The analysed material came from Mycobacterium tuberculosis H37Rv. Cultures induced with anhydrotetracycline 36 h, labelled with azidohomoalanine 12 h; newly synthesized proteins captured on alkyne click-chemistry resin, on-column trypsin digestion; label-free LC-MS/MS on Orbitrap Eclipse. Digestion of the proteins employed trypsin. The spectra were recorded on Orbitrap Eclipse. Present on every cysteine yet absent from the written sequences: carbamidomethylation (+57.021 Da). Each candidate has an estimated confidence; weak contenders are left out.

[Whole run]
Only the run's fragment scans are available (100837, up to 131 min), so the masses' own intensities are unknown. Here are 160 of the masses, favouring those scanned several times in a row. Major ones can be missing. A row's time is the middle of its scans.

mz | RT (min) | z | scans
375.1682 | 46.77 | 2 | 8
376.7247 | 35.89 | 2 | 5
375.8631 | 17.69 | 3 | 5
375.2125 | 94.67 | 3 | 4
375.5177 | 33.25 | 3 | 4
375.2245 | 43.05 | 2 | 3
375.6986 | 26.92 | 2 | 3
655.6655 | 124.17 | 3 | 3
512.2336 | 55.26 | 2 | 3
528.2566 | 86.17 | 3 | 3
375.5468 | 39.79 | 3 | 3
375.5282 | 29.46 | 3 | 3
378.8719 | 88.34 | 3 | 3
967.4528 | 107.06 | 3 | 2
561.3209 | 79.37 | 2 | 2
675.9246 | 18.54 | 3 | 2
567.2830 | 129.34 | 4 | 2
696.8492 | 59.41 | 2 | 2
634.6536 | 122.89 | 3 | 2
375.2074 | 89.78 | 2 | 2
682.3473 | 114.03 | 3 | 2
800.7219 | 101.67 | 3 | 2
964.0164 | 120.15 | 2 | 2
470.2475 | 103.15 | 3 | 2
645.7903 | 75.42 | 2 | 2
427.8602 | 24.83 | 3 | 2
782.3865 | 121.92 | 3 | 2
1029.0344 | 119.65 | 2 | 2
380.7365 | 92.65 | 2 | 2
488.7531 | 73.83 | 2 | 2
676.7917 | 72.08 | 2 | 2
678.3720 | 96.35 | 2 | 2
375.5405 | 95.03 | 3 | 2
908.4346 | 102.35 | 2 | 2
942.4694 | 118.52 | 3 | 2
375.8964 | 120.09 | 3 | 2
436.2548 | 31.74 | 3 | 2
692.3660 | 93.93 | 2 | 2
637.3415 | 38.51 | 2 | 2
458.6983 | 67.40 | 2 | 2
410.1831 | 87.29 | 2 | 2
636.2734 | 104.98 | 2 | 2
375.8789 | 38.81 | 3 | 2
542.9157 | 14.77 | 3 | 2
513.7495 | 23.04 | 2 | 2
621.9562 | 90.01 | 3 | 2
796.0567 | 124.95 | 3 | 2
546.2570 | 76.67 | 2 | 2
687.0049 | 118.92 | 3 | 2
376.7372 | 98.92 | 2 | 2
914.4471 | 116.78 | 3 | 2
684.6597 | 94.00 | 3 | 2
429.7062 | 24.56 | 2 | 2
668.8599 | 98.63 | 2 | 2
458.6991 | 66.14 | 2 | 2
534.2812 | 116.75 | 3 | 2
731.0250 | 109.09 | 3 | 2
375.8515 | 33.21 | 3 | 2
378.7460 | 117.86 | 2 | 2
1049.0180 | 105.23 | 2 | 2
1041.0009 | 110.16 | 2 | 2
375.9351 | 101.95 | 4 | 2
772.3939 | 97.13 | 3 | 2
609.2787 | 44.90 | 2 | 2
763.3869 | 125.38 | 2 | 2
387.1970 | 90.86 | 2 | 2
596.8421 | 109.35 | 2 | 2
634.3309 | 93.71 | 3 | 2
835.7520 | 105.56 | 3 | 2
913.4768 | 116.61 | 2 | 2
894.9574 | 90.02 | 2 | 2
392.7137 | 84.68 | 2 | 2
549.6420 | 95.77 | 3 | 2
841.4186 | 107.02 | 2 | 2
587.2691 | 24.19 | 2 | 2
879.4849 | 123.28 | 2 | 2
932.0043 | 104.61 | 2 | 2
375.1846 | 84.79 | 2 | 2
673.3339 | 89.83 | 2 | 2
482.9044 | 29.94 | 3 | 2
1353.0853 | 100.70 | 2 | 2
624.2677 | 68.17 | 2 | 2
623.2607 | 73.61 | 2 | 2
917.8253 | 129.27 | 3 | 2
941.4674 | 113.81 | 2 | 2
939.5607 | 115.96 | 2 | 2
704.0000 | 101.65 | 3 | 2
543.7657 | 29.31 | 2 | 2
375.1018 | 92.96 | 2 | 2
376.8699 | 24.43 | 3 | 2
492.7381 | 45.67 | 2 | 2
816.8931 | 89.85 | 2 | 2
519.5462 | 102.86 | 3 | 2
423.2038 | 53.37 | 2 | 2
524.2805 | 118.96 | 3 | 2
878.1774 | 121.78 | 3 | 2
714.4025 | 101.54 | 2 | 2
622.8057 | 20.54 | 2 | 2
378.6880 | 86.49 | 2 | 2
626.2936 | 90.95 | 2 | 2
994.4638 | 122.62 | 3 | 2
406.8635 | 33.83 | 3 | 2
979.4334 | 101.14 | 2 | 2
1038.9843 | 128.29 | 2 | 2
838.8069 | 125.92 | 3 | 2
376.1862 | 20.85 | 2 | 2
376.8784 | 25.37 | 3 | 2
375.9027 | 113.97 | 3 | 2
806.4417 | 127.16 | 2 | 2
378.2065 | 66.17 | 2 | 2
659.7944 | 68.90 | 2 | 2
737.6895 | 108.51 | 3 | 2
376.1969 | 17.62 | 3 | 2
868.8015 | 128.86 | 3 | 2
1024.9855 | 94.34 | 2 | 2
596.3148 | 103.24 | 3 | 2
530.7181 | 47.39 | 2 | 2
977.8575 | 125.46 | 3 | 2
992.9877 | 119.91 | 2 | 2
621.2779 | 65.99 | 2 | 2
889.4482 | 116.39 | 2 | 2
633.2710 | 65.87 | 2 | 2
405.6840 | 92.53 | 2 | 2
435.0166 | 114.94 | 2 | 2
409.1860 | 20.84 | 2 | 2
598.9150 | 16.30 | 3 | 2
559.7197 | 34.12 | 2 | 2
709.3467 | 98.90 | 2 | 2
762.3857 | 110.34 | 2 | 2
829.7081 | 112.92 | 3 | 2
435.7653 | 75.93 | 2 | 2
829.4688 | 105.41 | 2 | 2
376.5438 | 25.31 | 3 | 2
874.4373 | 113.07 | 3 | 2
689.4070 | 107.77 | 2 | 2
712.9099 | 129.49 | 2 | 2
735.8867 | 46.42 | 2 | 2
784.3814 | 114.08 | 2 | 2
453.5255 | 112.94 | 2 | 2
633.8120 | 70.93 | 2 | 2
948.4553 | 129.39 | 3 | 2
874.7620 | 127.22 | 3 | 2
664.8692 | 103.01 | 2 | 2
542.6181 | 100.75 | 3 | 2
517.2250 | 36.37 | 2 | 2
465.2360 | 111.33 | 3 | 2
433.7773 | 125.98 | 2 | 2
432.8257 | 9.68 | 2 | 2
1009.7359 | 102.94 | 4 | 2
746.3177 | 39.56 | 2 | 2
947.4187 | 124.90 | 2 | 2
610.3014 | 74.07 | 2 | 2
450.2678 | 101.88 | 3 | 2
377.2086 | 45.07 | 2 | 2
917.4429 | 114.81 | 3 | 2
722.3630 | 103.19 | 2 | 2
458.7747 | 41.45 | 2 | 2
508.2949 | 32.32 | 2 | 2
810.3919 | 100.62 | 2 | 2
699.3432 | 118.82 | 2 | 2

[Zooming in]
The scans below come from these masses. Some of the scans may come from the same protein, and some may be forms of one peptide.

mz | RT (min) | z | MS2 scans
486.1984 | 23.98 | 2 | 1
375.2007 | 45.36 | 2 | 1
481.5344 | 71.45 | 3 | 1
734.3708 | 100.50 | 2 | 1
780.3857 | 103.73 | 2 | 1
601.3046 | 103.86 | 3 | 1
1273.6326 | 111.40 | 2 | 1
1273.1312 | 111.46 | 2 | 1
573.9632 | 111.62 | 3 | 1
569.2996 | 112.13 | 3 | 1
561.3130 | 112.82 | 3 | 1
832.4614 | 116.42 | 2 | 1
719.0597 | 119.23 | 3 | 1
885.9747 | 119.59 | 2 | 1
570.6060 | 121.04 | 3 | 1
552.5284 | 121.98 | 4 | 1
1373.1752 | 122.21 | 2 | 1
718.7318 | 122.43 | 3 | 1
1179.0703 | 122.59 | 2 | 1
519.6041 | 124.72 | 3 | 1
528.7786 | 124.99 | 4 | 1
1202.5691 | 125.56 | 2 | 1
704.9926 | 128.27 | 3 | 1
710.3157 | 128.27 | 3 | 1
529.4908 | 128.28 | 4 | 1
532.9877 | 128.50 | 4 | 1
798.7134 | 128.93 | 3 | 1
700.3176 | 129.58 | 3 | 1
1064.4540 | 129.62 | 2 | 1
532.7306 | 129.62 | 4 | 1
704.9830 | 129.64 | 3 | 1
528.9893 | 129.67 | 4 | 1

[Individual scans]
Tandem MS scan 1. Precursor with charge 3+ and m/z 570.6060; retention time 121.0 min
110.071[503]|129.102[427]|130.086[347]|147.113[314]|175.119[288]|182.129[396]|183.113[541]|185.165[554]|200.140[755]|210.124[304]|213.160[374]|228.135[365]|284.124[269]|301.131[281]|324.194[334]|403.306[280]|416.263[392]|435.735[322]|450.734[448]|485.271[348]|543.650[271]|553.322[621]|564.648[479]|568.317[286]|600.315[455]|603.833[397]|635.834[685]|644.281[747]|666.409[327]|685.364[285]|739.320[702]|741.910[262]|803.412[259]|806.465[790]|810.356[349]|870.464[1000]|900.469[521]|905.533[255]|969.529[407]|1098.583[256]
Peak annotations: 147.113 is y1 +K, 803.412 is y7, 900.469 is y8 +P, 450.734 is y8^2, 301.131 is b2 +HY, 739.320 is b6, 810.356 is b7 +A, 644.281 is b12^2, 129.102 is y1-H2O, 130.086 is y1-NH3, 284.124 is int DAP, 110.071 is imm H
Top hit: HYAH[Oxidation]VDAPGHADYIK (confidence 35%)
Protein: Elongation factor Tu (tuf, P9WNN1), if the peptide is right

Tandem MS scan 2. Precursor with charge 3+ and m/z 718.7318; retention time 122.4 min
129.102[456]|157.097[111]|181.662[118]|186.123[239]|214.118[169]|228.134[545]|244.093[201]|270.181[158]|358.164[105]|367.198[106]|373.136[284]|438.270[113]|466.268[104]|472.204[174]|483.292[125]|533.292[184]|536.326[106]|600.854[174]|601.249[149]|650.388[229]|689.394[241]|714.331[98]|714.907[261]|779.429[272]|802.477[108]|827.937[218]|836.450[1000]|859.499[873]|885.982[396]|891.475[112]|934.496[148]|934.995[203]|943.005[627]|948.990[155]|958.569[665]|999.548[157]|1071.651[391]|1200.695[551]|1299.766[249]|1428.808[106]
Peak annotations: 533.292 is y5, 689.394 is y6 +R, 802.477 is y7 +I, 859.499 is y8 +G, 958.569 is y9 +V, 1071.651 is y10 +I, 536.326 is y10^2, 1200.695 is y11 +E, 600.854 is y11^2, 1299.766 is y12 +V, 650.388 is y12^2, 1428.808 is y13 +E, 714.907 is y13^2, 779.429 is y14^2 +E, 836.450 is y15^2 +N, 885.982 is y16^2 +V, 943.005 is y17^2 +N, 999.548 is y18^2 +I, 157.097 is b2 +GV, 270.181 is b3 +I, 483.292 is b5 +NV, 827.937 is y15-NH3^2, 934.496 is y17-NH3^2, 367.198 is b4-NH3, 466.268 is b5-NH3, 129.102 is a2, 186.123 is int NV-CO, 214.118 is int NV, 228.134 is int IN, 244.093 is int NE, 358.164 is int EEV, 373.136 is int NEE, 472.204 is int VNEE, 934.995 is y17-NH3^2 isotope
Top hit: GVINVNEEVEIVGIRPSTTK (confidence 99%)
Protein: Elongation factor Tu (tuf, P9WNN1)

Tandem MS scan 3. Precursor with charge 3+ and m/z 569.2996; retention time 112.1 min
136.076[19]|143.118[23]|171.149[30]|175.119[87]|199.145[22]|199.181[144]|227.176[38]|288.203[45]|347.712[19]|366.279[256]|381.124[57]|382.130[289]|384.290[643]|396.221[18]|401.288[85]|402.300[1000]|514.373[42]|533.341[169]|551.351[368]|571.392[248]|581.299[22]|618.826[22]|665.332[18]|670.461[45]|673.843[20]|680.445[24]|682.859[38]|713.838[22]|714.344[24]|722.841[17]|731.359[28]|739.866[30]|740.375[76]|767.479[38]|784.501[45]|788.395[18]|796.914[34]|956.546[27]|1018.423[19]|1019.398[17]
Peak annotations: 175.119 is y1 +R, 288.203 is y2 +L, 401.288 is y3 +L, 514.373 is y4 +L, 571.392 is y5 +G, 670.461 is y6 +V, 784.501 is y7 +N, 618.826 is y12^2, 227.176 is b2 +LL, 767.479 is y7-NH3, 581.299 is y11-H2O^2, 673.843 is y13-H2O^2, 731.359 is y14-H2O^2, 788.395 is y15-NH3^2, 1018.423 is b10-H2O, 1019.398 is b10-NH3, 199.181 is a2
Top hit: LLDQGQAGDNVGLLLR with an aluminium ion in place of three protons (+23.958 Da) (unlocalised) (confidence 90%)
Protein: Elongation factor Tu (tuf, P9WNN1)

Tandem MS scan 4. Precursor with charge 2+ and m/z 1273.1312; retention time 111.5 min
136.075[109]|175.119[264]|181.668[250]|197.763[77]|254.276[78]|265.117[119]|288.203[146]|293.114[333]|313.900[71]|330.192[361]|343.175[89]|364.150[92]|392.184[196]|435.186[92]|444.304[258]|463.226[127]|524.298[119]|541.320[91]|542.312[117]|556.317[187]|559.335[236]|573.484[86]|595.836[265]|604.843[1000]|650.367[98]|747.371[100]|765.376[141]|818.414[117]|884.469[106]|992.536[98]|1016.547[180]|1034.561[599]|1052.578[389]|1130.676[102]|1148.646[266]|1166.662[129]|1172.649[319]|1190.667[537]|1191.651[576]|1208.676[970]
Peak annotations: 175.119 is y1 +R, 444.304 is y3 +LR, 559.335 is y4 +D, 1208.676 is y11, 293.114 is b2 +YE, 392.184 is b3 +V, 463.226 is b4 +A, 818.414 is b9, 541.320 is y4-H2O, 542.312 is y4-NH3, 884.469 is y8-NH3, 1190.667 is y11-H2O, 1191.651 is y11-NH3, 265.117 is a2, 136.075 is imm Y
Top hit: YEVAAAGGVDTTSDPPIGLGDDLRR (confidence 90%)
Protein: Probable acetyl-CoA acyltransferase FadA2 (3-ketoacyl-CoA thiolase) (Beta-ketothiolase) (fadA2, O86361)

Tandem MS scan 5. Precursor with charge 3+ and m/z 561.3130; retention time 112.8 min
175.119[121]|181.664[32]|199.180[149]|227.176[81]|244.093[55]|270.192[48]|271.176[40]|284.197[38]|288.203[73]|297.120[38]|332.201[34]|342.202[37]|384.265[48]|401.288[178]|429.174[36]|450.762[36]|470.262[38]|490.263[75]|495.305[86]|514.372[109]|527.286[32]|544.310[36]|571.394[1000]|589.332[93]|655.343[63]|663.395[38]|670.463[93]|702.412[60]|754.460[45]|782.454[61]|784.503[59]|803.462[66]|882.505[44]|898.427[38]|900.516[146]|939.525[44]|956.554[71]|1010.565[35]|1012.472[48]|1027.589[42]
Compared with scan 3, the neutral mass is about 23.96 Da lighter. Recurring here: scan 3's b2, y1, y2, y3, y4, y5, y6 and y7.
Peak annotations: 175.119 is y1 +R, 288.203 is y2 +L, 401.288 is y3 +L, 514.372 is y4 +L, 571.394 is y5 +G, 670.463 is y6 +V, 784.503 is y7 +N, 956.554 is y9 +GD, 1027.589 is y10 +A, 227.176 is b2 +LL, 342.202 is b3 +D, 470.262 is b4 +Q, 527.286 is b5 +G, 655.343 is b6 +Q, 898.427 is b9 +AGD, 1012.472 is b10 +N, 270.192 is y2-H2O, 271.176 is y2-NH3, 384.265 is y3-NH3, 882.505 is y8-NH3, 939.525 is y9-NH3, 1010.565 is y10-NH3, 199.180 is a2, 244.093 is int DQ, 284.197 is int GLL, 429.174 is int DQGQ
Top hit: LLDQGQAGDNVGLLLR (confidence 99%)
Protein: Elongation factor Tu (tuf, P9WNN1)

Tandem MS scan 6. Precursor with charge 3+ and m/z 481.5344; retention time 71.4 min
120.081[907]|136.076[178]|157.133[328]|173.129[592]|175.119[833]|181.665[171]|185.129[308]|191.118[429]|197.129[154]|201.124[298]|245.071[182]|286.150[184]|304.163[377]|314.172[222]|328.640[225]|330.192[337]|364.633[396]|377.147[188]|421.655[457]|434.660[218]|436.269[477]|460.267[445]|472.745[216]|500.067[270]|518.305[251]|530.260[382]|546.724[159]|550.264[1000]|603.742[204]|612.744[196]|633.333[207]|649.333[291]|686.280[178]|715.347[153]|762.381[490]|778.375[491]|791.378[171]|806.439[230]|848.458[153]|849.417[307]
Peak annotations: 175.119 is y1 +R, 304.163 is y2 +E, 530.260 is y4 +PE, 715.347 is y6 +NA, 434.660 is y7^2 +D[Cation:Ca], 612.744 is y10^2 +DQI, 686.280 is y11^2 +F, 286.150 is y2-H2O, 546.724 is y9-NH3^2, 603.742 is y10-H2O^2, 191.118 is a2, 120.081 is imm F
Top hit: AFDQIDNAPEER with a calcium ion in place of two protons (+37.947 Da); the site is not settled (confidence 90%)
Protein: Elongation factor Tu (tuf, P9WNN1)

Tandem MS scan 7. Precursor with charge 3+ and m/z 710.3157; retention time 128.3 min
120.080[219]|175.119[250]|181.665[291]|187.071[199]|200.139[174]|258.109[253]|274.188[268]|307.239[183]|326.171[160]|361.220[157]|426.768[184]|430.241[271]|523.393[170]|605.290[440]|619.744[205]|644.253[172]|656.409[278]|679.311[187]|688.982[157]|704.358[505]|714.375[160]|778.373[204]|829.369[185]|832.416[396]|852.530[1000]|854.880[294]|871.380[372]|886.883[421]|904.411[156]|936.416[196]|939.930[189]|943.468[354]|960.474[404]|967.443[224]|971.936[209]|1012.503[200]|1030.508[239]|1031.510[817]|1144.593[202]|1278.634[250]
Peak annotations: 175.119 is y1 +R, 274.188 is y2 +V, 679.311 is y5 +EM[Oxidation]E, 778.373 is y6 +V, 829.369 is y13^2, 886.883 is y14^2 +D, 936.416 is y15^2 +V, 971.936 is y16^2 +A, 187.071 is b2 +AD, 258.109 is b3 +A, 714.375 is y6-CH4SO, 854.880 is y14-CH4SO^2, 939.930 is y16-CH4SO^2, 688.982 is p-CH4SO^3
Top hit: ADAVDDEELLELVEM[Oxidation]EVR with a calcium ion in place of two protons (+37.947 Da) (unlocalised) (confidence 40%)
Protein: Elongation factor Tu (tuf, P9WNN1), if the peptide is right

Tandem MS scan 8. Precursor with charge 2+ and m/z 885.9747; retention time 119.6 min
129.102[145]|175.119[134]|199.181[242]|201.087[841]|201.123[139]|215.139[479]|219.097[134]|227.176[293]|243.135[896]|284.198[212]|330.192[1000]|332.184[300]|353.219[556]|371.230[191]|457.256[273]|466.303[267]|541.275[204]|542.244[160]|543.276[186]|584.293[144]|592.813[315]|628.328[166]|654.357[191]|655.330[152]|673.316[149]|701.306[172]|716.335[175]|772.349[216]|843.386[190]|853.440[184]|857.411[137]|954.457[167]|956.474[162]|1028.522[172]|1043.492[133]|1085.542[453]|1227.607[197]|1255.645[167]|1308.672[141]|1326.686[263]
Peak annotations: 219.097 is y2 +EA, 332.184 is y3 +L, 284.198 is b3 +GLI, 371.230 is b4 +S, 1028.522 is b11, 1085.542 is b12 +G, 1255.645 is b14 +VA, 1326.686 is b15 +A, 201.087 is y2-H2O, 353.219 is b4-H2O, 466.303 is b5-H2O, 1308.672 is b15-H2O
Top hit: GLISICAAGGQGVAAILEA (confidence 90%)
Protein: Probable acetyl-CoA acyltransferase FadA2 (3-ketoacyl-CoA thiolase) (Beta-ketothiolase) (fadA2, O86361)

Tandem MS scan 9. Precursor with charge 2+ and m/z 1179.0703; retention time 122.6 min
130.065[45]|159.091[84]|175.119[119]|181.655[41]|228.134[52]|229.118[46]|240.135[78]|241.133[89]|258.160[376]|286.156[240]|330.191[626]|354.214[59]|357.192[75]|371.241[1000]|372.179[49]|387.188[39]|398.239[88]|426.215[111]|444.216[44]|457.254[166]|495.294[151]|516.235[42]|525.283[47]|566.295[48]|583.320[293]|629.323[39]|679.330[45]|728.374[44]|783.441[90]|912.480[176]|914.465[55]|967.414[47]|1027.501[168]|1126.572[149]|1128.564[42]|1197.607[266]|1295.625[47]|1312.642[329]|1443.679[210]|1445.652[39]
Peak annotations: 175.119 is y1 +R, 371.241 is y3 +PV, 583.320 is y5 +PD, 783.441 is y7 +SI, 912.480 is y8 +E, 1027.501 is y9 +D, 1126.572 is y10 +V, 1197.607 is y11 +A, 1312.642 is y12 +N[Deamidated], 1443.679 is y13 +M, 286.156 is b2 +WV, 357.192 is b3 +A, 914.465 is b8, 1445.652 is b13, 354.214 is y3-NH3, 566.295 is y5-NH3, 1295.625 is y12-NH3, 426.215 is b4-H2O, 525.283 is b5-H2O, 258.160 is a2, 229.118 is int VE, 372.179 is int EEL, 387.188 is int ASVE, 159.091 is imm W
Top hit: WVASVEELMN[Deamidated]AVDESIPDPVR (confidence 99%)
Protein: Elongation factor Tu (tuf, P9WNN1)

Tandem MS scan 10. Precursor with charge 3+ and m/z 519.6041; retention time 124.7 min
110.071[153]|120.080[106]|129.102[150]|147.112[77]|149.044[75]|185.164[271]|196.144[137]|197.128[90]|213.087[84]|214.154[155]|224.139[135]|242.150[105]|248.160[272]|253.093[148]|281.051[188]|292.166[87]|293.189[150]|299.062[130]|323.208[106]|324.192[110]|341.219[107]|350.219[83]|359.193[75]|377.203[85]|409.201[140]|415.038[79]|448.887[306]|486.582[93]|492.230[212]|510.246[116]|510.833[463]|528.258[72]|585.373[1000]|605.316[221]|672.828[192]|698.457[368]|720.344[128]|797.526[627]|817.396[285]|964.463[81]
Peak annotations: 147.112 is y1 +K, 248.160 is y2 +T, 377.203 is y3 +E, 492.230 is y4 +N[Deamidated], 605.316 is y5 +L, 720.344 is y6 +D, 817.396 is y7 +P, 409.201 is y7^2, 964.463 is y8 +F, 672.828 is y11^2 +HDK, 448.887 is y11^3, 486.582 is y12^3 +L, 350.219 is b3 +VLH, 129.102 is y1-H2O, 359.193 is y3-H2O, 185.164 is a2, 528.258 is int HDKF, 110.071 is imm H, 120.080 is imm F
Top hit: VLHDKFPDLN[Deamidated]ETK (confidence 99%)
Protein: Elongation factor Tu (tuf, P9WNN1)

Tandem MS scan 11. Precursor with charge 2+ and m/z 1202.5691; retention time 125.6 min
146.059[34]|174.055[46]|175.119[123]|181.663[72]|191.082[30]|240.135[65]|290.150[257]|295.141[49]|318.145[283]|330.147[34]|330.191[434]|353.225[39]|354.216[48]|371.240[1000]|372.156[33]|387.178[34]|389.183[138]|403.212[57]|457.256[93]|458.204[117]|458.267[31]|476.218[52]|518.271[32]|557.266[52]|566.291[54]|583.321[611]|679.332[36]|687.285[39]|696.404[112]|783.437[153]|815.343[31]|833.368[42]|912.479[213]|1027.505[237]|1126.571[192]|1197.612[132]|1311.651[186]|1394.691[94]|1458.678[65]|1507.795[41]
Against scan 9, the neutral mass is about 47.00 Da heavier. Shared peaks include scan 9's y1, y3, y5, y7, y8, y9, y10 and y11.
Peak annotations: 175.119 is y1 +R, 371.240 is y3 +PV, 583.321 is y5 +PD, 696.404 is y6 +I, 783.437 is y7 +S, 912.479 is y8 +E, 1027.505 is y9 +D, 1126.571 is y10 +V, 1197.612 is y11 +A, 1311.651 is y12 +N, 1458.678 is y13 +M[Oxidation], 318.145 is b2 +W[Dioxidation]V, 389.183 is b3 +A, 476.218 is b4 +S, 833.368 is b7 +VEE, 354.216 is y3-NH3, 566.291 is y5-NH3, 1394.691 is y13-CH4SO, 458.204 is b4-H2O, 191.082 is a1, 290.150 is a2
Top hit: W[Dioxidation]VASVEELM[Oxidation]NAVDESIPDPVR (confidence 90%)
Protein: Elongation factor Tu (tuf, P9WNN1)

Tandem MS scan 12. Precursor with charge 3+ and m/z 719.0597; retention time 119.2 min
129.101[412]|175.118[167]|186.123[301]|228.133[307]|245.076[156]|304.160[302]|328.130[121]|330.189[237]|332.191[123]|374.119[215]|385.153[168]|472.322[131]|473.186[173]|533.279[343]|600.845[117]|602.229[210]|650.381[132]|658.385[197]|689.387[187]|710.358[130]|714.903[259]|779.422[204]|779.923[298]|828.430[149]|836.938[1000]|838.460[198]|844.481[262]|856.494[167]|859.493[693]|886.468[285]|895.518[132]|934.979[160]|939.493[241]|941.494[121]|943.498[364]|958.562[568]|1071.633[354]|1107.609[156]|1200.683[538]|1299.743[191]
Relative to scan 2, this peptide measures about 0.98 Da heavier. Shared peaks include that scan's y9, y10, y11, y11^2, y12, y12^2, y13^2 and y14^2. Moved by the same mass, divided by the ion's charge: scan 2's y15^2 to 836.938, y16^2 to 886.468, y17^2 to 943.498.
Peak annotations: 689.387 is y6, 859.493 is y8 +GI, 958.562 is y9 +V, 1071.633 is y10 +I, 1200.683 is y11 +E, 600.845 is y11^2, 1299.743 is y12 +V, 650.381 is y12^2, 714.903 is y13^2 +E, 779.422 is y14^2 +E, 836.938 is y15^2 +N[Deamidated], 886.468 is y16^2 +V, 943.498 is y17^2 +N, 828.430 is y15-NH3^2, 934.979 is y17-NH3^2, 129.101 is a2, 228.133 is int IN, 245.076 is int N[Deamidated]E, 374.119 is int N[Deamidated]EE, 473.186 is int VN[Deamidated]EE, 779.923 is y14^2 isotope
Top hit: GVINVN[Deamidated]EEVEIVGIRPSTTK (confidence 98%)
Protein: Elongation factor Tu (tuf, P9WNN1)

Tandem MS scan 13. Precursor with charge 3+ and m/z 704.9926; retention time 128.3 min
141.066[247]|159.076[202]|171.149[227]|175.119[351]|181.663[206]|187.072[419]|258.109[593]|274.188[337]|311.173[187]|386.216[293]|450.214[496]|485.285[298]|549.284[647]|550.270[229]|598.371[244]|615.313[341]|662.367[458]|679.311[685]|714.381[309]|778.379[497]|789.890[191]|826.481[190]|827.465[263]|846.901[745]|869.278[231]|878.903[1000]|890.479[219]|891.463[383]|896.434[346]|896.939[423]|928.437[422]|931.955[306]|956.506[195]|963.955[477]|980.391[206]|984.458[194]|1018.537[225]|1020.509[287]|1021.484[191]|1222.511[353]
Peak annotations: 175.119 is y1 +R, 274.188 is y2 +V, 550.270 is y4 +M[Oxidation]E, 679.311 is y5 +E, 778.379 is y6 +V, 891.463 is y7 +L, 1020.509 is y8 +E, 878.903 is y14^2, 928.437 is y15^2 +V, 963.955 is y16^2 +A, 187.072 is b2 +AD, 258.109 is b3 +A, 980.391 is b9, 1222.511 is b11 +LE, 615.313 is y5-CH4SO, 714.381 is y6-CH4SO, 827.465 is y7-CH4SO, 956.506 is y8-CH4SO, 846.901 is y14-CH4SO^2, 896.434 is y15-CH4SO^2, 931.955 is y16-CH4SO^2, 159.076 is a2, 896.939 is y15-CH4SO^2 isotope
Top hit: ADAVDDEELLELVEM[Oxidation]EVR with a sodium ion in place of a proton (+21.982 Da); the site is not settled (confidence 90%)
Protein: Elongation factor Tu (tuf, P9WNN1)

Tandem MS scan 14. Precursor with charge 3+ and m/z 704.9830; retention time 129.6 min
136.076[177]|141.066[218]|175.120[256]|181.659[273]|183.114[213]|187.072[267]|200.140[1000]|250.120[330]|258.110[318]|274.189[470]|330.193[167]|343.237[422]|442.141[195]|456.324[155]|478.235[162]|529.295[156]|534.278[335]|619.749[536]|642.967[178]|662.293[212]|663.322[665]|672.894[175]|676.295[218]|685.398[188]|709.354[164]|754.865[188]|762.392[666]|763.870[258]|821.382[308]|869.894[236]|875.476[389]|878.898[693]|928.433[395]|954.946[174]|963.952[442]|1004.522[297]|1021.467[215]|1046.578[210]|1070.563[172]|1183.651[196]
Same precursor as scan 13. A modification may sit on another residue here, which would move the fragments between the two sites. Recurring here: that scan's b2, b3, y1, y2, y14^2, y15^2 and y16^2.
Peak annotations: 175.120 is y1 +R, 274.189 is y2 +V, 534.278 is y4 +ME, 663.322 is y5 +E, 762.392 is y6 +V, 875.476 is y7 +L, 1004.522 is y8 +E, 763.870 is y12^2, 821.382 is y13^2 +D, 878.898 is y14^2 +D, 928.433 is y15^2 +V, 963.952 is y16^2 +A, 642.967 is y16^3, 1021.467 is y17^2 +D, 187.072 is b2 +AD, 258.110 is b3 +A, 754.865 is y12-H2O^2, 869.894 is y14-H2O^2, 954.946 is y16-H2O^2
Top hit: ADAVDDEELLELVEMEVR with a calcium ion in place of two protons (+37.947 Da) (unlocalised) (confidence 90%)
Protein: Elongation factor Tu (tuf, P9WNN1)

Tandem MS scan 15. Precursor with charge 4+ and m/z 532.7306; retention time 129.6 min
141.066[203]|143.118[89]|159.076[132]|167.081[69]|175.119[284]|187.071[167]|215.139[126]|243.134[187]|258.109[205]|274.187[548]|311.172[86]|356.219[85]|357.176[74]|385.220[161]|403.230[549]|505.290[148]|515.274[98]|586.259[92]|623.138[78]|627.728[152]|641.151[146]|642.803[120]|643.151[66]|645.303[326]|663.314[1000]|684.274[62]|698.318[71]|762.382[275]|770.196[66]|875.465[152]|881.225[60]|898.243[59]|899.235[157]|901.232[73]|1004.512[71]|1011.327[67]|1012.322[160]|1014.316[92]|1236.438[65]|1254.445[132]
Relative to scan 14, this peptide measures about 14.97 Da heavier. Shared peaks include scan 14's b2, b3, y1, y2, y5, y6, y7 and y8.
Peak annotations: 175.119 is y1 +R, 274.187 is y2 +V, 403.230 is y3 +E, 663.314 is y5 +EM, 762.382 is y6 +V, 875.465 is y7 +L, 1004.512 is y8 +E, 187.071 is b2 +AD, 258.109 is b3 +A, 357.176 is b4 +V, 385.220 is y3-H2O, 645.303 is y5-H2O, 159.076 is a2, 215.139 is int EL-CO, 243.134 is int EL, 356.219 is int ELL
Top hit: ADAVDDEELLELVEMEVR with an iron(III) ion in place of three protons (+52.911 Da) (unlocalised) (confidence 90%)
Protein: Elongation factor Tu (tuf, P9WNN1)

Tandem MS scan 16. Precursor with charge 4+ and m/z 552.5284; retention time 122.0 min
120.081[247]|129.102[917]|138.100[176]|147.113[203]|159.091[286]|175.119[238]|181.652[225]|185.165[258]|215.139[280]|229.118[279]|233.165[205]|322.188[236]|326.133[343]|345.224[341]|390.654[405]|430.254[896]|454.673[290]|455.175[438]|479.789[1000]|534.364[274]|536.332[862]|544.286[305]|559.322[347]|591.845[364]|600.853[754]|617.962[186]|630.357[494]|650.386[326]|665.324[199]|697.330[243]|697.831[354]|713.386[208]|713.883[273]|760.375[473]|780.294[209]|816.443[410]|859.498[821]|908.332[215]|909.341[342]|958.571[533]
Peak annotations: 147.113 is y1 +K, 859.498 is y8, 430.254 is y8^2, 958.571 is y9 +V, 479.789 is y9^2, 536.332 is y10^2 +I, 600.853 is y11^2 +E, 650.386 is y12^2 +V, 908.332 is b8, 591.845 is y11-H2O^2, 129.102 is a2, 229.118 is int EV
Top hit: GVINVNEEVEIVGIRPSTTK + an iron(III) ion in place of three protons (+52.911 Da) (site open) (confidence 40%)
Protein: Elongation factor Tu (tuf, P9WNN1), if the peptide is right

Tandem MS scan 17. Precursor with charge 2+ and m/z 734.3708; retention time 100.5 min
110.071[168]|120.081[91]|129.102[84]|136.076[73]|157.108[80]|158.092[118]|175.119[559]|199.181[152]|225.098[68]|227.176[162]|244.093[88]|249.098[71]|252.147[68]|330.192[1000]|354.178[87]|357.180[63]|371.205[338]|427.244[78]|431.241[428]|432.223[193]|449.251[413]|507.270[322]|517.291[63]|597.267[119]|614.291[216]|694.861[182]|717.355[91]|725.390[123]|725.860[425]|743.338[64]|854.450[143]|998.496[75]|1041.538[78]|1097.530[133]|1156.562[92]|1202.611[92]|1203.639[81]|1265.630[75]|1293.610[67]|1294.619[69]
Peak annotations: 175.119 is y1 +R, 854.450 is y8, 1097.530 is y10 +QD, 371.205 is b3 +RVD, 614.291 is b5 +QD, 743.338 is b6 +E, 998.496 is b9 +LAA, 1156.562 is b11 +AS, 1293.610 is b12 +H, 157.108 is y1-H2O, 158.092 is y1-NH3, 1294.619 is y12-NH3, 354.178 is b3-NH3, 597.267 is b5-NH3, 1265.630 is a12, 725.860 is p-NH3^2, 110.071 is imm H
Top hit: RVDQDELAAASHR (confidence 99%)
Protein: Probable acetyl-CoA acyltransferase FadA2 (3-ketoacyl-CoA thiolase) (Beta-ketothiolase) (fadA2, O86361)

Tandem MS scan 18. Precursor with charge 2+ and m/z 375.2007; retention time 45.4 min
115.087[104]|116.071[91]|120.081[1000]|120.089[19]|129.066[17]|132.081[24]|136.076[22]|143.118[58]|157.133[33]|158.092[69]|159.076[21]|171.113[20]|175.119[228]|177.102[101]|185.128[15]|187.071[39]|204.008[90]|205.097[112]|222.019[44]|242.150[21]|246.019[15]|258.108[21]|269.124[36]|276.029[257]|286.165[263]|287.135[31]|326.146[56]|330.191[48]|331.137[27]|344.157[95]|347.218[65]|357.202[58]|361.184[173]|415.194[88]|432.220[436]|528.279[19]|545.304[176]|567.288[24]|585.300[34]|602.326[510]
Peak annotations: 175.119 is y1 +R, 361.184 is y3 +GE, 432.220 is y4 +A, 545.304 is y5 +L, 602.326 is y6 +G, 205.097 is b2 +FG, 158.092 is y1-NH3, 287.135 is y2-NH3, 344.157 is y3-NH3, 415.194 is y4-NH3, 528.279 is y5-NH3, 585.300 is y6-NH3, 177.102 is a2, 129.066 is int AG, 143.118 is int GL-CO, 157.133 is int LA-CO, 159.076 is int GE-CO, 171.113 is int GL, 185.128 is int LA, 187.071 is int GE, 242.150 is int GLA, 258.108 is int AGE, 120.081 is imm F
Top hit: FGLAGER (confidence 99%)
Protein: Probable acetyl-CoA acyltransferase FadA2 (3-ketoacyl-CoA thiolase) (Beta-ketothiolase) (fadA2, O86361)

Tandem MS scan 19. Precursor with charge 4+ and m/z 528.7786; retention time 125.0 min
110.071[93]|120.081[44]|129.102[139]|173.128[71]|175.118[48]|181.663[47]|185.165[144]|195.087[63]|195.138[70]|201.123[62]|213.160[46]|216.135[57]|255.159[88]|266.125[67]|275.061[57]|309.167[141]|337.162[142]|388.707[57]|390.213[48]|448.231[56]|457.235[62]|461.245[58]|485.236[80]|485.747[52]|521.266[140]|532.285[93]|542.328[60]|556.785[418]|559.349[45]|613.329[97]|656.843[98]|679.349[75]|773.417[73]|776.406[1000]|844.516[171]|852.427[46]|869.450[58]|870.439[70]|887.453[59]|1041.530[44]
Peak annotations: 175.118 is y1 +R, 390.213 is y4 +TGG, 461.245 is y5 +A, 532.285 is y6 +A, 679.349 is y7 +F, 776.406 is y8 +P, 388.707 is y8^2, 457.235 is y9^2 +H, 485.747 is y10^2 +G, 1041.530 is y11 +A, 521.266 is y11^2, 556.785 is y12^2 +A, 613.329 is y13^2 +L, 656.843 is y14^2 +S, 216.135 is b2 +SK, 542.328 is b5 +LNV, 887.453 is b9, 448.231 is y9-H2O^2, 869.450 is b9-H2O, 870.439 is b9-NH3, 173.128 is int SL-CO, 195.087 is int GH, 201.123 is int SL, 266.125 is int AGH, 337.162 is int AAGH, 110.071 is imm H, 120.081 is imm F
Top hit: SKLNVNGSSLAAGHPFAATGGR (confidence 99%)
Protein: Probable acetyl-CoA acyltransferase FadA2 (3-ketoacyl-CoA thiolase) (Beta-ketothiolase) (fadA2, O86361)

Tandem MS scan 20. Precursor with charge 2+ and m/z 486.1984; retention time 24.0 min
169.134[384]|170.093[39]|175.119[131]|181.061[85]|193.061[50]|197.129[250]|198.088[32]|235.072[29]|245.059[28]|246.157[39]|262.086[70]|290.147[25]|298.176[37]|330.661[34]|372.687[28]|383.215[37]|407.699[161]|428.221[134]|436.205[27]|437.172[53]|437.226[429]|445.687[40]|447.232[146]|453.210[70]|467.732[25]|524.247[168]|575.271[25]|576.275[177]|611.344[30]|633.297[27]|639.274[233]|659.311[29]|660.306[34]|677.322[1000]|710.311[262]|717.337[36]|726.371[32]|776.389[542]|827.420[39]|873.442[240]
Peak annotations: 175.119 is y1 +R, 290.147 is y2 +D, 453.210 is y3 +Y, 524.247 is y4 +A, 639.274 is y5 +D, 710.311 is y6 +A, 262.086 is b2 +NM[Oxidation], 198.088 is b2-CH4SO, 245.059 is b2-NH3
Top hit: NM[Oxidation]ADAYDR (confidence 99%)
Protein: Probable acetyl-CoA acyltransferase FadA2 (3-ketoacyl-CoA thiolase) (Beta-ketothiolase) (fadA2, O86361)
Likely co-fragmented peptide: VPVTESQGR [z=2] - 197.129 is b2, 447.232 is y4, 576.275 is y5, 677.322 is y6, 776.389 is y7, 873.442 is y8

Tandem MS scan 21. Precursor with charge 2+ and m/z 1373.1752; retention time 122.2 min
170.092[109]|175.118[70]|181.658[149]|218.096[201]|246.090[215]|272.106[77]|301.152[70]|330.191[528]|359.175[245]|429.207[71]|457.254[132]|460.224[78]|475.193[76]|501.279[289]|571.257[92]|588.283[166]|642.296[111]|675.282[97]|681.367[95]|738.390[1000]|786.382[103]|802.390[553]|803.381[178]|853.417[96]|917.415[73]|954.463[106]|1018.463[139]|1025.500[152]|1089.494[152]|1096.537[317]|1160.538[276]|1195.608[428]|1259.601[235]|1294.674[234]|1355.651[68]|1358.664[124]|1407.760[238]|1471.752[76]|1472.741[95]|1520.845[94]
Peak annotations: 175.118 is y1 +R, 501.279 is y4 +PQT, 802.390 is y7 +GPM[Oxidation], 917.415 is y8 +D, 1018.463 is y9 +T, 1089.494 is y10 +A, 1160.538 is y11 +A, 1259.601 is y12 +V, 1358.664 is y13 +V, 1471.752 is y14 +L, 246.090 is b2 +NM, 359.175 is b3 +I, 460.224 is b4 +T, 588.283 is b6 +GA, 681.367 is y6-CH4SO, 738.390 is y7-CH4SO, 853.417 is y8-CH4SO, 954.463 is y9-CH4SO, 1025.500 is y10-CH4SO, 1096.537 is y11-CH4SO, 1195.608 is y12-CH4SO, 1294.674 is y13-CH4SO, 1407.760 is y14-CH4SO, 1520.845 is y15-CH4SO, 571.257 is b6-NH3, 642.296 is b7-NH3, 218.096 is a2, 301.152 is int TGAA
Top hit: NMITGAAQMDGAILVVAATDGPM[Oxidation]PQTR (confidence 99%)
Protein: Elongation factor Tu (tuf, P9WNN1)

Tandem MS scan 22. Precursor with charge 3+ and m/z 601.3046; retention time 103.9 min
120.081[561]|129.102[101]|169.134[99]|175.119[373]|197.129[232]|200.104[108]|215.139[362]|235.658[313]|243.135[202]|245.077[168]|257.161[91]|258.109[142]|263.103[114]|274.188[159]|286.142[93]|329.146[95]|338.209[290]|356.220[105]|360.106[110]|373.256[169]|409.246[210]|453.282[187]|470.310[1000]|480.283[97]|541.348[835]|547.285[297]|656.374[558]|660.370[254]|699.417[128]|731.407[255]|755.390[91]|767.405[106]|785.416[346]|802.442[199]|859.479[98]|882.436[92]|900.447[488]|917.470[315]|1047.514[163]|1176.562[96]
Peak annotations: 175.119 is y1 +R, 274.188 is y2 +V, 373.256 is y3 +V, 470.310 is y4 +P, 235.658 is y4^2, 541.348 is y5 +A, 656.374 is y6 +D, 785.416 is y7 +E, 900.447 is y8 +D, 1047.514 is y9 +F, 1176.562 is y10 +E, 243.135 is b2 +EL, 356.220 is b3 +L, 755.390 is b7, 257.161 is y2-NH3, 453.282 is y4-NH3, 767.405 is y7-H2O, 882.436 is y8-H2O, 338.209 is b3-H2O, 409.246 is b4-H2O, 480.283 is b5-H2O, 215.139 is a2, 169.134 is int PV-CO, 197.129 is int PV, 200.104 is int AQ, 245.077 is int DE, 258.109 is int QE, 263.103 is int FD, 329.146 is int AQE, 360.106 is int DED, 120.081 is imm F
Top hit: ELLAAQEFDEDAPVVR (confidence 99%)
Protein: Elongation factor Tu (tuf, P9WNN1)

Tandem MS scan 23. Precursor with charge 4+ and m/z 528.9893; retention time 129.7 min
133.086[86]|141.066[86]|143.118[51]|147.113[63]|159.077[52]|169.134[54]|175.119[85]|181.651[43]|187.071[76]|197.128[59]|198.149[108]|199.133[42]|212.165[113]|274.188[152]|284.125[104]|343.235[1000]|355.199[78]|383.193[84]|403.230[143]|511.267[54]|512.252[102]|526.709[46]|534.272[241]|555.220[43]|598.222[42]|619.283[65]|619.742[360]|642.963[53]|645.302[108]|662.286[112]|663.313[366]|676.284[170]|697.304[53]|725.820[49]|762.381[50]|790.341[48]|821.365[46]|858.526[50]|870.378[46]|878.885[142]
Same neutral mass as scan 14, in a different charge state and at about the same time. A modification may sit on another residue here, which would move the fragments between the two sites. The peaks in common include that scan's b2, y1, y2, y4, y5, y6, y13^2 and y14^2.
Peak annotations: 175.119 is y1 +R, 274.188 is y2 +V, 403.230 is y3 +E, 534.272 is y4 +M, 663.313 is y5 +E, 762.381 is y6 +V, 821.365 is y13^2, 878.885 is y14^2 +D, 187.071 is b2 +AD, 645.302 is y5-H2O, 870.378 is y14-NH3^2, 159.077 is a2
Top hit: ADAVDDEELLELVEMEVR and a calcium ion in place of two protons (+37.947 Da), position not fixed by the fragments (confidence 90%)
Protein: Elongation factor Tu (tuf, P9WNN1)

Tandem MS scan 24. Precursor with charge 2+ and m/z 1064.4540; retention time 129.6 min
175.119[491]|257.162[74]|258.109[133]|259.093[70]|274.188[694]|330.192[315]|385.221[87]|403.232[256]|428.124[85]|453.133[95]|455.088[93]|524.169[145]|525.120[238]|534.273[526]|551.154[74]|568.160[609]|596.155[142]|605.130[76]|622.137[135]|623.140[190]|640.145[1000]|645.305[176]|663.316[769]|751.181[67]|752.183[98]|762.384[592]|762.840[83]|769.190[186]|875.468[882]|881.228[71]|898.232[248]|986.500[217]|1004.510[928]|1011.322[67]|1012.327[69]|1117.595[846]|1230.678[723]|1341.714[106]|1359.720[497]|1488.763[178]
Same neutral mass as scan 15, in a different charge state and at about the same time. A modification may sit on another residue here, which would move the fragments between the two sites. Shared peaks include scan 15's b3, y1, y2, y3, y5, y6, y7 and y8.
Peak annotations: 175.119 is y1 +R, 274.188 is y2 +V, 403.232 is y3 +E, 534.273 is y4 +M, 663.316 is y5 +E, 762.384 is y6 +V, 875.468 is y7 +L, 1004.510 is y8 +E, 1117.595 is y9 +L, 1230.678 is y10 +L, 1359.720 is y11 +E, 1488.763 is y12 +E, 258.109 is b3 +ADA, 525.120 is b5 +VD[Cation:Fe], 640.145 is b6 +D, 769.190 is b7 +E, 898.232 is b8 +E, 1011.322 is b9 +L, 257.162 is y2-NH3, 385.221 is y3-H2O, 645.305 is y5-H2O, 986.500 is y8-H2O, 1341.714 is y11-H2O, 622.137 is b6-H2O, 751.181 is b7-H2O, 259.093 is int EE, 1012.327 is b9 isotope
Top hit: ADAVDDEELLELVEMEVR, carrying an iron(III) ion in place of three protons (+52.911 Da) at an undetermined site (confidence 90%)
Protein: Elongation factor Tu (tuf, P9WNN1)

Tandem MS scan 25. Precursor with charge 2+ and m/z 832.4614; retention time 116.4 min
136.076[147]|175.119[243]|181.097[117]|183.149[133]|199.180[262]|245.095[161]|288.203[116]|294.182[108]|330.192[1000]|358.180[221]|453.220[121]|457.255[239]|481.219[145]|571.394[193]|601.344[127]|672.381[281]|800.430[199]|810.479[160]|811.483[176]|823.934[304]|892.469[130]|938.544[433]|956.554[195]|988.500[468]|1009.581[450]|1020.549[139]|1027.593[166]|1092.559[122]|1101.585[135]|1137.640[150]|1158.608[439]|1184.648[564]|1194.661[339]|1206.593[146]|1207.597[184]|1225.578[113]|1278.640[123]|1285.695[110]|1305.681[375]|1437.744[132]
Peak annotations: none made
Top hit: none found

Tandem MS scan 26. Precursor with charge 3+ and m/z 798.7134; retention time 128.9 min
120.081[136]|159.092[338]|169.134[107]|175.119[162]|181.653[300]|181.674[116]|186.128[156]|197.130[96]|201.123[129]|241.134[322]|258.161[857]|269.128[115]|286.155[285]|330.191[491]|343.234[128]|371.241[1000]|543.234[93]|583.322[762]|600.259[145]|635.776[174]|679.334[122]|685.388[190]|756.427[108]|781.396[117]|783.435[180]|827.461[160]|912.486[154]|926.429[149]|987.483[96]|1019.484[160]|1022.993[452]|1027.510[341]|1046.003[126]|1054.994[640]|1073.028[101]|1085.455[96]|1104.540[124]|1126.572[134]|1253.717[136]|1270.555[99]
Against scan 11, this peptide measures about 10.01 Da lighter. Shared peaks include that scan's y1, y3, y5, y7, y8, y9 and y10.
Peak annotations: 175.119 is y1 +R, 371.241 is y3 +PV, 583.322 is y5 +PD, 783.435 is y7 +SI, 912.486 is y8 +E, 1027.510 is y9 +D, 1126.572 is y10 +V, 926.429 is y16^2, 1019.484 is y18^2 +SV, 1054.994 is y19^2 +A, 1104.540 is y20^2 +V, 286.155 is b2 +WV, 987.483 is y18-CH4SO^2, 1022.993 is y19-CH4SO^2, 1046.003 is y19-H2O^2, 258.161 is a2, 169.134 is int PV-CO, 197.130 is int PV, 201.123 is int SI, 159.092 is imm W
Top hit: WVASVEELM[Oxidation]NAVDESIPDPVR and a sodium ion in place of a proton (+21.982 Da), position not fixed by the fragments (confidence 90%)
Protein: Elongation factor Tu (tuf, P9WNN1)

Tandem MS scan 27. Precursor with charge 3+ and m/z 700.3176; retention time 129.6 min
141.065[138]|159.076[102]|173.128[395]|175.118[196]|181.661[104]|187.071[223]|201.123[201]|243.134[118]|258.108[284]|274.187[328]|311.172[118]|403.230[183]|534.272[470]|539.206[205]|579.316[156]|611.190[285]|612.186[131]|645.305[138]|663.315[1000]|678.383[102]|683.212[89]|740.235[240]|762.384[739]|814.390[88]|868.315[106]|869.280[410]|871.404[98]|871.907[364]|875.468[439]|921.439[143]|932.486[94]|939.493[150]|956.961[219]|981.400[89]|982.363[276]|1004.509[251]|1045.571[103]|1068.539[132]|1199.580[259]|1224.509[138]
Against scan 14, this peptide measures about 14.00 Da lighter. Recurring here: that scan's b3, y1, y2, y4, y5, y6, y7 and y8. Moved by the same mass, divided by the ion's charge: that scan's y13^2 to 814.390, y14^2 to 871.907, y15^2 to 921.439, y16^2 to 956.961.
Peak annotations: 175.118 is y1 +R, 274.187 is y2 +V, 403.230 is y3 +E, 534.272 is y4 +M, 663.315 is y5 +E, 762.384 is y6 +V, 875.468 is y7 +L, 1004.509 is y8 +E, 814.390 is y13^2, 871.907 is y14^2 +D, 921.439 is y15^2 +V, 956.961 is y16^2 +A, 187.071 is b2 +AD, 258.108 is b3 +A, 740.235 is b7, 869.280 is b8 +E, 982.363 is b9 +L, 1224.509 is b11 +LE, 645.305 is y5-H2O, 159.076 is a2, 243.134 is int EL
Top hit: ADAVDDEELLELVEMEVR with an aluminium ion in place of three protons (+23.958 Da) (unlocalised) (confidence 90%)
Protein: Elongation factor Tu (tuf, P9WNN1)

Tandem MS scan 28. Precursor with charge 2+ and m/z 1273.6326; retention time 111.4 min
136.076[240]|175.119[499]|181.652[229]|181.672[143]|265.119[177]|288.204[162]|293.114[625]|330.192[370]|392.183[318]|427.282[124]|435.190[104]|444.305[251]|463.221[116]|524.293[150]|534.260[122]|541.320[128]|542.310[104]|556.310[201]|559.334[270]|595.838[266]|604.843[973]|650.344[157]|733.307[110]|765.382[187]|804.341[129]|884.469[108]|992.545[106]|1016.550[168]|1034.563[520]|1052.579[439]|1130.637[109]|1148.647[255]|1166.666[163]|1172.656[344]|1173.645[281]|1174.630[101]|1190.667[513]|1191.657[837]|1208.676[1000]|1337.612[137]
Peak annotations: 175.119 is y1 +R, 444.305 is y3 +LR, 559.334 is y4 +D, 1208.676 is y11, 293.114 is b2 +YE, 392.183 is b3 +V, 463.221 is b4 +A, 534.260 is b5 +A, 427.282 is y3-NH3, 541.320 is y4-H2O, 542.310 is y4-NH3, 884.469 is y8-NH3, 1190.667 is y11-H2O, 1191.657 is y11-NH3, 265.119 is a2, 136.076 is imm Y
Top hit: YEVAAAGGVDTTSDPPIGLGDDLRR isolated at M+1 (confidence 90%)
Protein: Probable acetyl-CoA acyltransferase FadA2 (3-ketoacyl-CoA thiolase) (Beta-ketothiolase) (fadA2, O86361)

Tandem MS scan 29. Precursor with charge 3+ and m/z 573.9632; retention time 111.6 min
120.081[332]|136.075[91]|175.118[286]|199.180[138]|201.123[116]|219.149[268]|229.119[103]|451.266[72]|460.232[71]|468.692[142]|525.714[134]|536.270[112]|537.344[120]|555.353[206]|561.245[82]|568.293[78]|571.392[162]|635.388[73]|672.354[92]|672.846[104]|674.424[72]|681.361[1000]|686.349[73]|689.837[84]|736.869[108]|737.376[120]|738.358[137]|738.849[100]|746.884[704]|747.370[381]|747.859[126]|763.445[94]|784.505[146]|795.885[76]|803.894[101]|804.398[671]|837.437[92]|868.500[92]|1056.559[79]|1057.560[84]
Peak annotations: 175.118 is y1 +R, 571.392 is y5, 784.505 is y7 +NV, 689.837 is y13^2, 803.894 is y15^2 +LD, 460.232 is y8-H2O^2, 738.358 is y14-H2O^2, 738.849 is y14-NH3^2, 199.180 is a2, 568.293 is p-NH3^3
Top hit: LLDQGQAGDNVGLLLR, carrying a calcium ion in place of two protons (+37.947 Da) at an undetermined site (confidence 40%)
Protein: Elongation factor Tu (tuf, P9WNN1), if the peptide is right

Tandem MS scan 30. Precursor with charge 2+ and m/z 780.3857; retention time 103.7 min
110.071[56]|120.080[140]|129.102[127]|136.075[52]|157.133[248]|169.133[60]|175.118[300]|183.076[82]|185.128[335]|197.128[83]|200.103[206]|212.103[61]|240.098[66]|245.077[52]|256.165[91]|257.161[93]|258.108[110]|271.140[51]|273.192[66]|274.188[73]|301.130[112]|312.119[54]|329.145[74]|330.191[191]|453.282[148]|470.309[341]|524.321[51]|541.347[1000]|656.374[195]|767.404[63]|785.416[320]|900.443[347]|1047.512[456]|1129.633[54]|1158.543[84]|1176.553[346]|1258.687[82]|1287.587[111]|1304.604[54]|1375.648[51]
Relative to scan 22, this peptide measures about 242.14 Da lighter. The peaks in common include that scan's y2, y4, y5, y6, y7, y8, y9 and y10.
Peak annotations: 175.118 is y1 +R, 274.188 is y2 +V, 470.309 is y4 +PV, 541.347 is y5 +A, 656.374 is y6 +D, 785.416 is y7 +E, 900.443 is y8 +D, 1047.512 is y9 +F, 1176.553 is y10 +E, 1304.604 is y11 +Q, 1375.648 is y12 +A, 185.128 is b2 +LA, 256.165 is b3 +A, 257.161 is y2-NH3, 453.282 is y4-NH3, 524.321 is y5-NH3, 767.404 is y7-H2O, 1158.543 is y10-H2O, 1287.587 is y11-NH3, 157.133 is a2, 169.133 is int PV-CO, 197.128 is int PV, 200.103 is int AQ, 240.098 is int QE-H2O, 245.077 is int DE, 258.108 is int QE, 271.140 is int AAQ, 329.145 is int AQE, 120.080 is imm F
Top hit: LAAQEFDEDAPVVR (confidence 99%)
Protein: Elongation factor Tu (tuf, P9WNN1)

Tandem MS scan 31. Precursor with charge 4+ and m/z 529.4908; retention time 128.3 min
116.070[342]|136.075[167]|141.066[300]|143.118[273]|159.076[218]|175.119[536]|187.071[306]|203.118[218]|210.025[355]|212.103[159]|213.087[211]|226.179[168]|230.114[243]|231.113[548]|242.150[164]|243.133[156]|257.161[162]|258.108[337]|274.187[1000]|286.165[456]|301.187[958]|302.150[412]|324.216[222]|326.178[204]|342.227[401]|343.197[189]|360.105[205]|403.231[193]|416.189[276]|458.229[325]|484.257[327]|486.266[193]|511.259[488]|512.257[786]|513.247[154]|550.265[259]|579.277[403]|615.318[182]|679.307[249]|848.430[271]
Peak annotations: 175.119 is y1 +R, 274.187 is y2 +V, 403.231 is y3 +E, 550.265 is y4 +M[Oxidation], 679.307 is y5 +E, 579.277 is y9^2, 187.071 is b2 +AD, 258.108 is b3 +A, 257.161 is y2-NH3, 486.266 is y4-CH4SO, 159.076 is a2, 230.114 is a3, 360.105 is int DDE
Top hit: ADAVDDEELLELVEM[Oxidation]EVR plus an aluminium ion in place of three protons (+23.958 Da), site not determined (confidence 40%)
Protein: Elongation factor Tu (tuf, P9WNN1), if the peptide is right

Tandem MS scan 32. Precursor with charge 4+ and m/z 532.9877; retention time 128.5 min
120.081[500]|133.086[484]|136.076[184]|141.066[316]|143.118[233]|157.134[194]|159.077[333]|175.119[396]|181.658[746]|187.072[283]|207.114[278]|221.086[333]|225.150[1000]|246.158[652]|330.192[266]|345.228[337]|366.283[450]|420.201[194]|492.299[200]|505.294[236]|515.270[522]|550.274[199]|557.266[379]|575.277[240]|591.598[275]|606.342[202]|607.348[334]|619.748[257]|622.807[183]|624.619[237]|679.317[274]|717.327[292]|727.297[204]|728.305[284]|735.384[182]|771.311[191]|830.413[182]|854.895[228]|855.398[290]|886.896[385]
Peak annotations: 175.119 is y1 +R, 550.274 is y4 +M[Oxidation]EV, 679.317 is y5 +E, 886.896 is y14^2, 187.072 is b2 +AD, 854.895 is y14-CH4SO^2, 159.077 is a2, 855.398 is y14-CH4SO^2 isotope
Top hit: ADAVDDEELLELVEM[Oxidation]EVR, carrying a calcium ion in place of two protons (+37.947 Da) at an undetermined site (confidence 40%)
Protein: Elongation factor Tu (tuf, P9WNN1), if the peptide is right

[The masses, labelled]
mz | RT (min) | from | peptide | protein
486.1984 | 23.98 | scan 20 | NM[Oxidation]ADAYDR | fadA2
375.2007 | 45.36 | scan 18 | FGLAGER | fadA2
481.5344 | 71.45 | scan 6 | AFDQIDNAPEER + a calcium ion in place of two protons (+37.947 Da) (site open) | tuf
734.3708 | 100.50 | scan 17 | RVDQDELAAASHR | fadA2
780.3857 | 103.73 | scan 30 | LAAQEFDEDAPVVR | tuf
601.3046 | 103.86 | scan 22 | ELLAAQEFDEDAPVVR | tuf
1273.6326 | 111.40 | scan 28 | YEVAAAGGVDTTSDPPIGLGDDLRR isolated at M+1 | fadA2
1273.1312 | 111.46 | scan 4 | YEVAAAGGVDTTSDPPIGLGDDLRR | fadA2
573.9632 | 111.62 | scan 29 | LLDQGQAGDNVGLLLR plus a calcium ion in place of two protons (+37.947 Da), site not determined (only a guess) | tuf, if the peptide is right
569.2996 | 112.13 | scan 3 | LLDQGQAGDNVGLLLR, carrying an aluminium ion in place of three protons (+23.958 Da) at an undetermined site | tuf
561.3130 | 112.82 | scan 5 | LLDQGQAGDNVGLLLR | tuf
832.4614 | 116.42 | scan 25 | unknown | -
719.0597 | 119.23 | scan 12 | GVINVN[Deamidated]EEVEIVGIRPSTTK | tuf
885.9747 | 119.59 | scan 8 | GLISICAAGGQGVAAILEA | fadA2
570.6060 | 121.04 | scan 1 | HYAH[Oxidation]VDAPGHADYIK (only a guess) | tuf, if the peptide is right
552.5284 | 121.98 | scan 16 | GVINVNEEVEIVGIRPSTTK plus an iron(III) ion in place of three protons (+52.911 Da), site not determined (only a guess) | tuf, if the peptide is right
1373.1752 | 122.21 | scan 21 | NMITGAAQMDGAILVVAATDGPM[Oxidation]PQTR | tuf
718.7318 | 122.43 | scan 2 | GVINVNEEVEIVGIRPSTTK | tuf
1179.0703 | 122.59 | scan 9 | WVASVEELMN[Deamidated]AVDESIPDPVR | tuf
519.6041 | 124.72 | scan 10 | VLHDKFPDLN[Deamidated]ETK | tuf
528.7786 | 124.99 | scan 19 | SKLNVNGSSLAAGHPFAATGGR | fadA2
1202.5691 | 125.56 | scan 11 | W[Dioxidation]VASVEELM[Oxidation]NAVDESIPDPVR | tuf
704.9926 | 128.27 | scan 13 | ADAVDDEELLELVEM[Oxidation]EVR + a sodium ion in place of a proton (+21.982 Da) (site open) | tuf
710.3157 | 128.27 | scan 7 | ADAVDDEELLELVEM[Oxidation]EVR plus a calcium ion in place of two protons (+37.947 Da), site not determined (only a guess) | tuf, if the peptide is right
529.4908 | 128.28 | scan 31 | ADAVDDEELLELVEM[Oxidation]EVR with an aluminium ion in place of three protons (+23.958 Da) (unlocalised) (only a guess) | tuf, if the peptide is right
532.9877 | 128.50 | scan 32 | ADAVDDEELLELVEM[Oxidation]EVR and a calcium ion in place of two protons (+37.947 Da), position not fixed by the fragments (only a guess) | tuf, if the peptide is right
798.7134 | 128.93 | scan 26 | WVASVEELM[Oxidation]NAVDESIPDPVR, carrying a sodium ion in place of a proton (+21.982 Da) at an undetermined site | tuf
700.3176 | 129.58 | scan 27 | ADAVDDEELLELVEMEVR with an aluminium ion in place of three protons (+23.958 Da); the site is not settled | tuf
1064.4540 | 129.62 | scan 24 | ADAVDDEELLELVEMEVR, carrying an iron(III) ion in place of three protons (+52.911 Da) at an undetermined site | tuf
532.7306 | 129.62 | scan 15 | ADAVDDEELLELVEMEVR and an iron(III) ion in place of three protons (+52.911 Da), position not fixed by the fragments | tuf
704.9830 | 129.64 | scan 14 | ADAVDDEELLELVEMEVR, carrying a calcium ion in place of two protons (+37.947 Da) at an undetermined site | tuf
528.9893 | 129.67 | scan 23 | ADAVDDEELLELVEMEVR with a calcium ion in place of two protons (+37.947 Da) (unlocalised) | tuf

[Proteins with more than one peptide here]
- Scans 2, 3, 5, 6, 9, 10, 11, 12, 13, 14, 15, 21, 22, 23, 24, 26, 27 and 30: 9 peptides of Elongation factor Tu (tuf, P9WNN1). These scans cover residues 35-59, 93-119, 140-173, 186-206, 236-255 and 267-282 of its 396 residues. Scans 1, 7, 16, 29, 31 and 32 may belong here too.
- Scans 4, 8, 17, 18, 19, 20 and 28: 6 peptides of Probable acetyl-CoA acyltransferase FadA2 (3-ketoacyl-CoA thiolase) (Beta-ketothiolase) (fadA2, O86361). These scans cover residues 52-58, 118-142, 198-218, 377-398 and 422-440 of its 440 residues.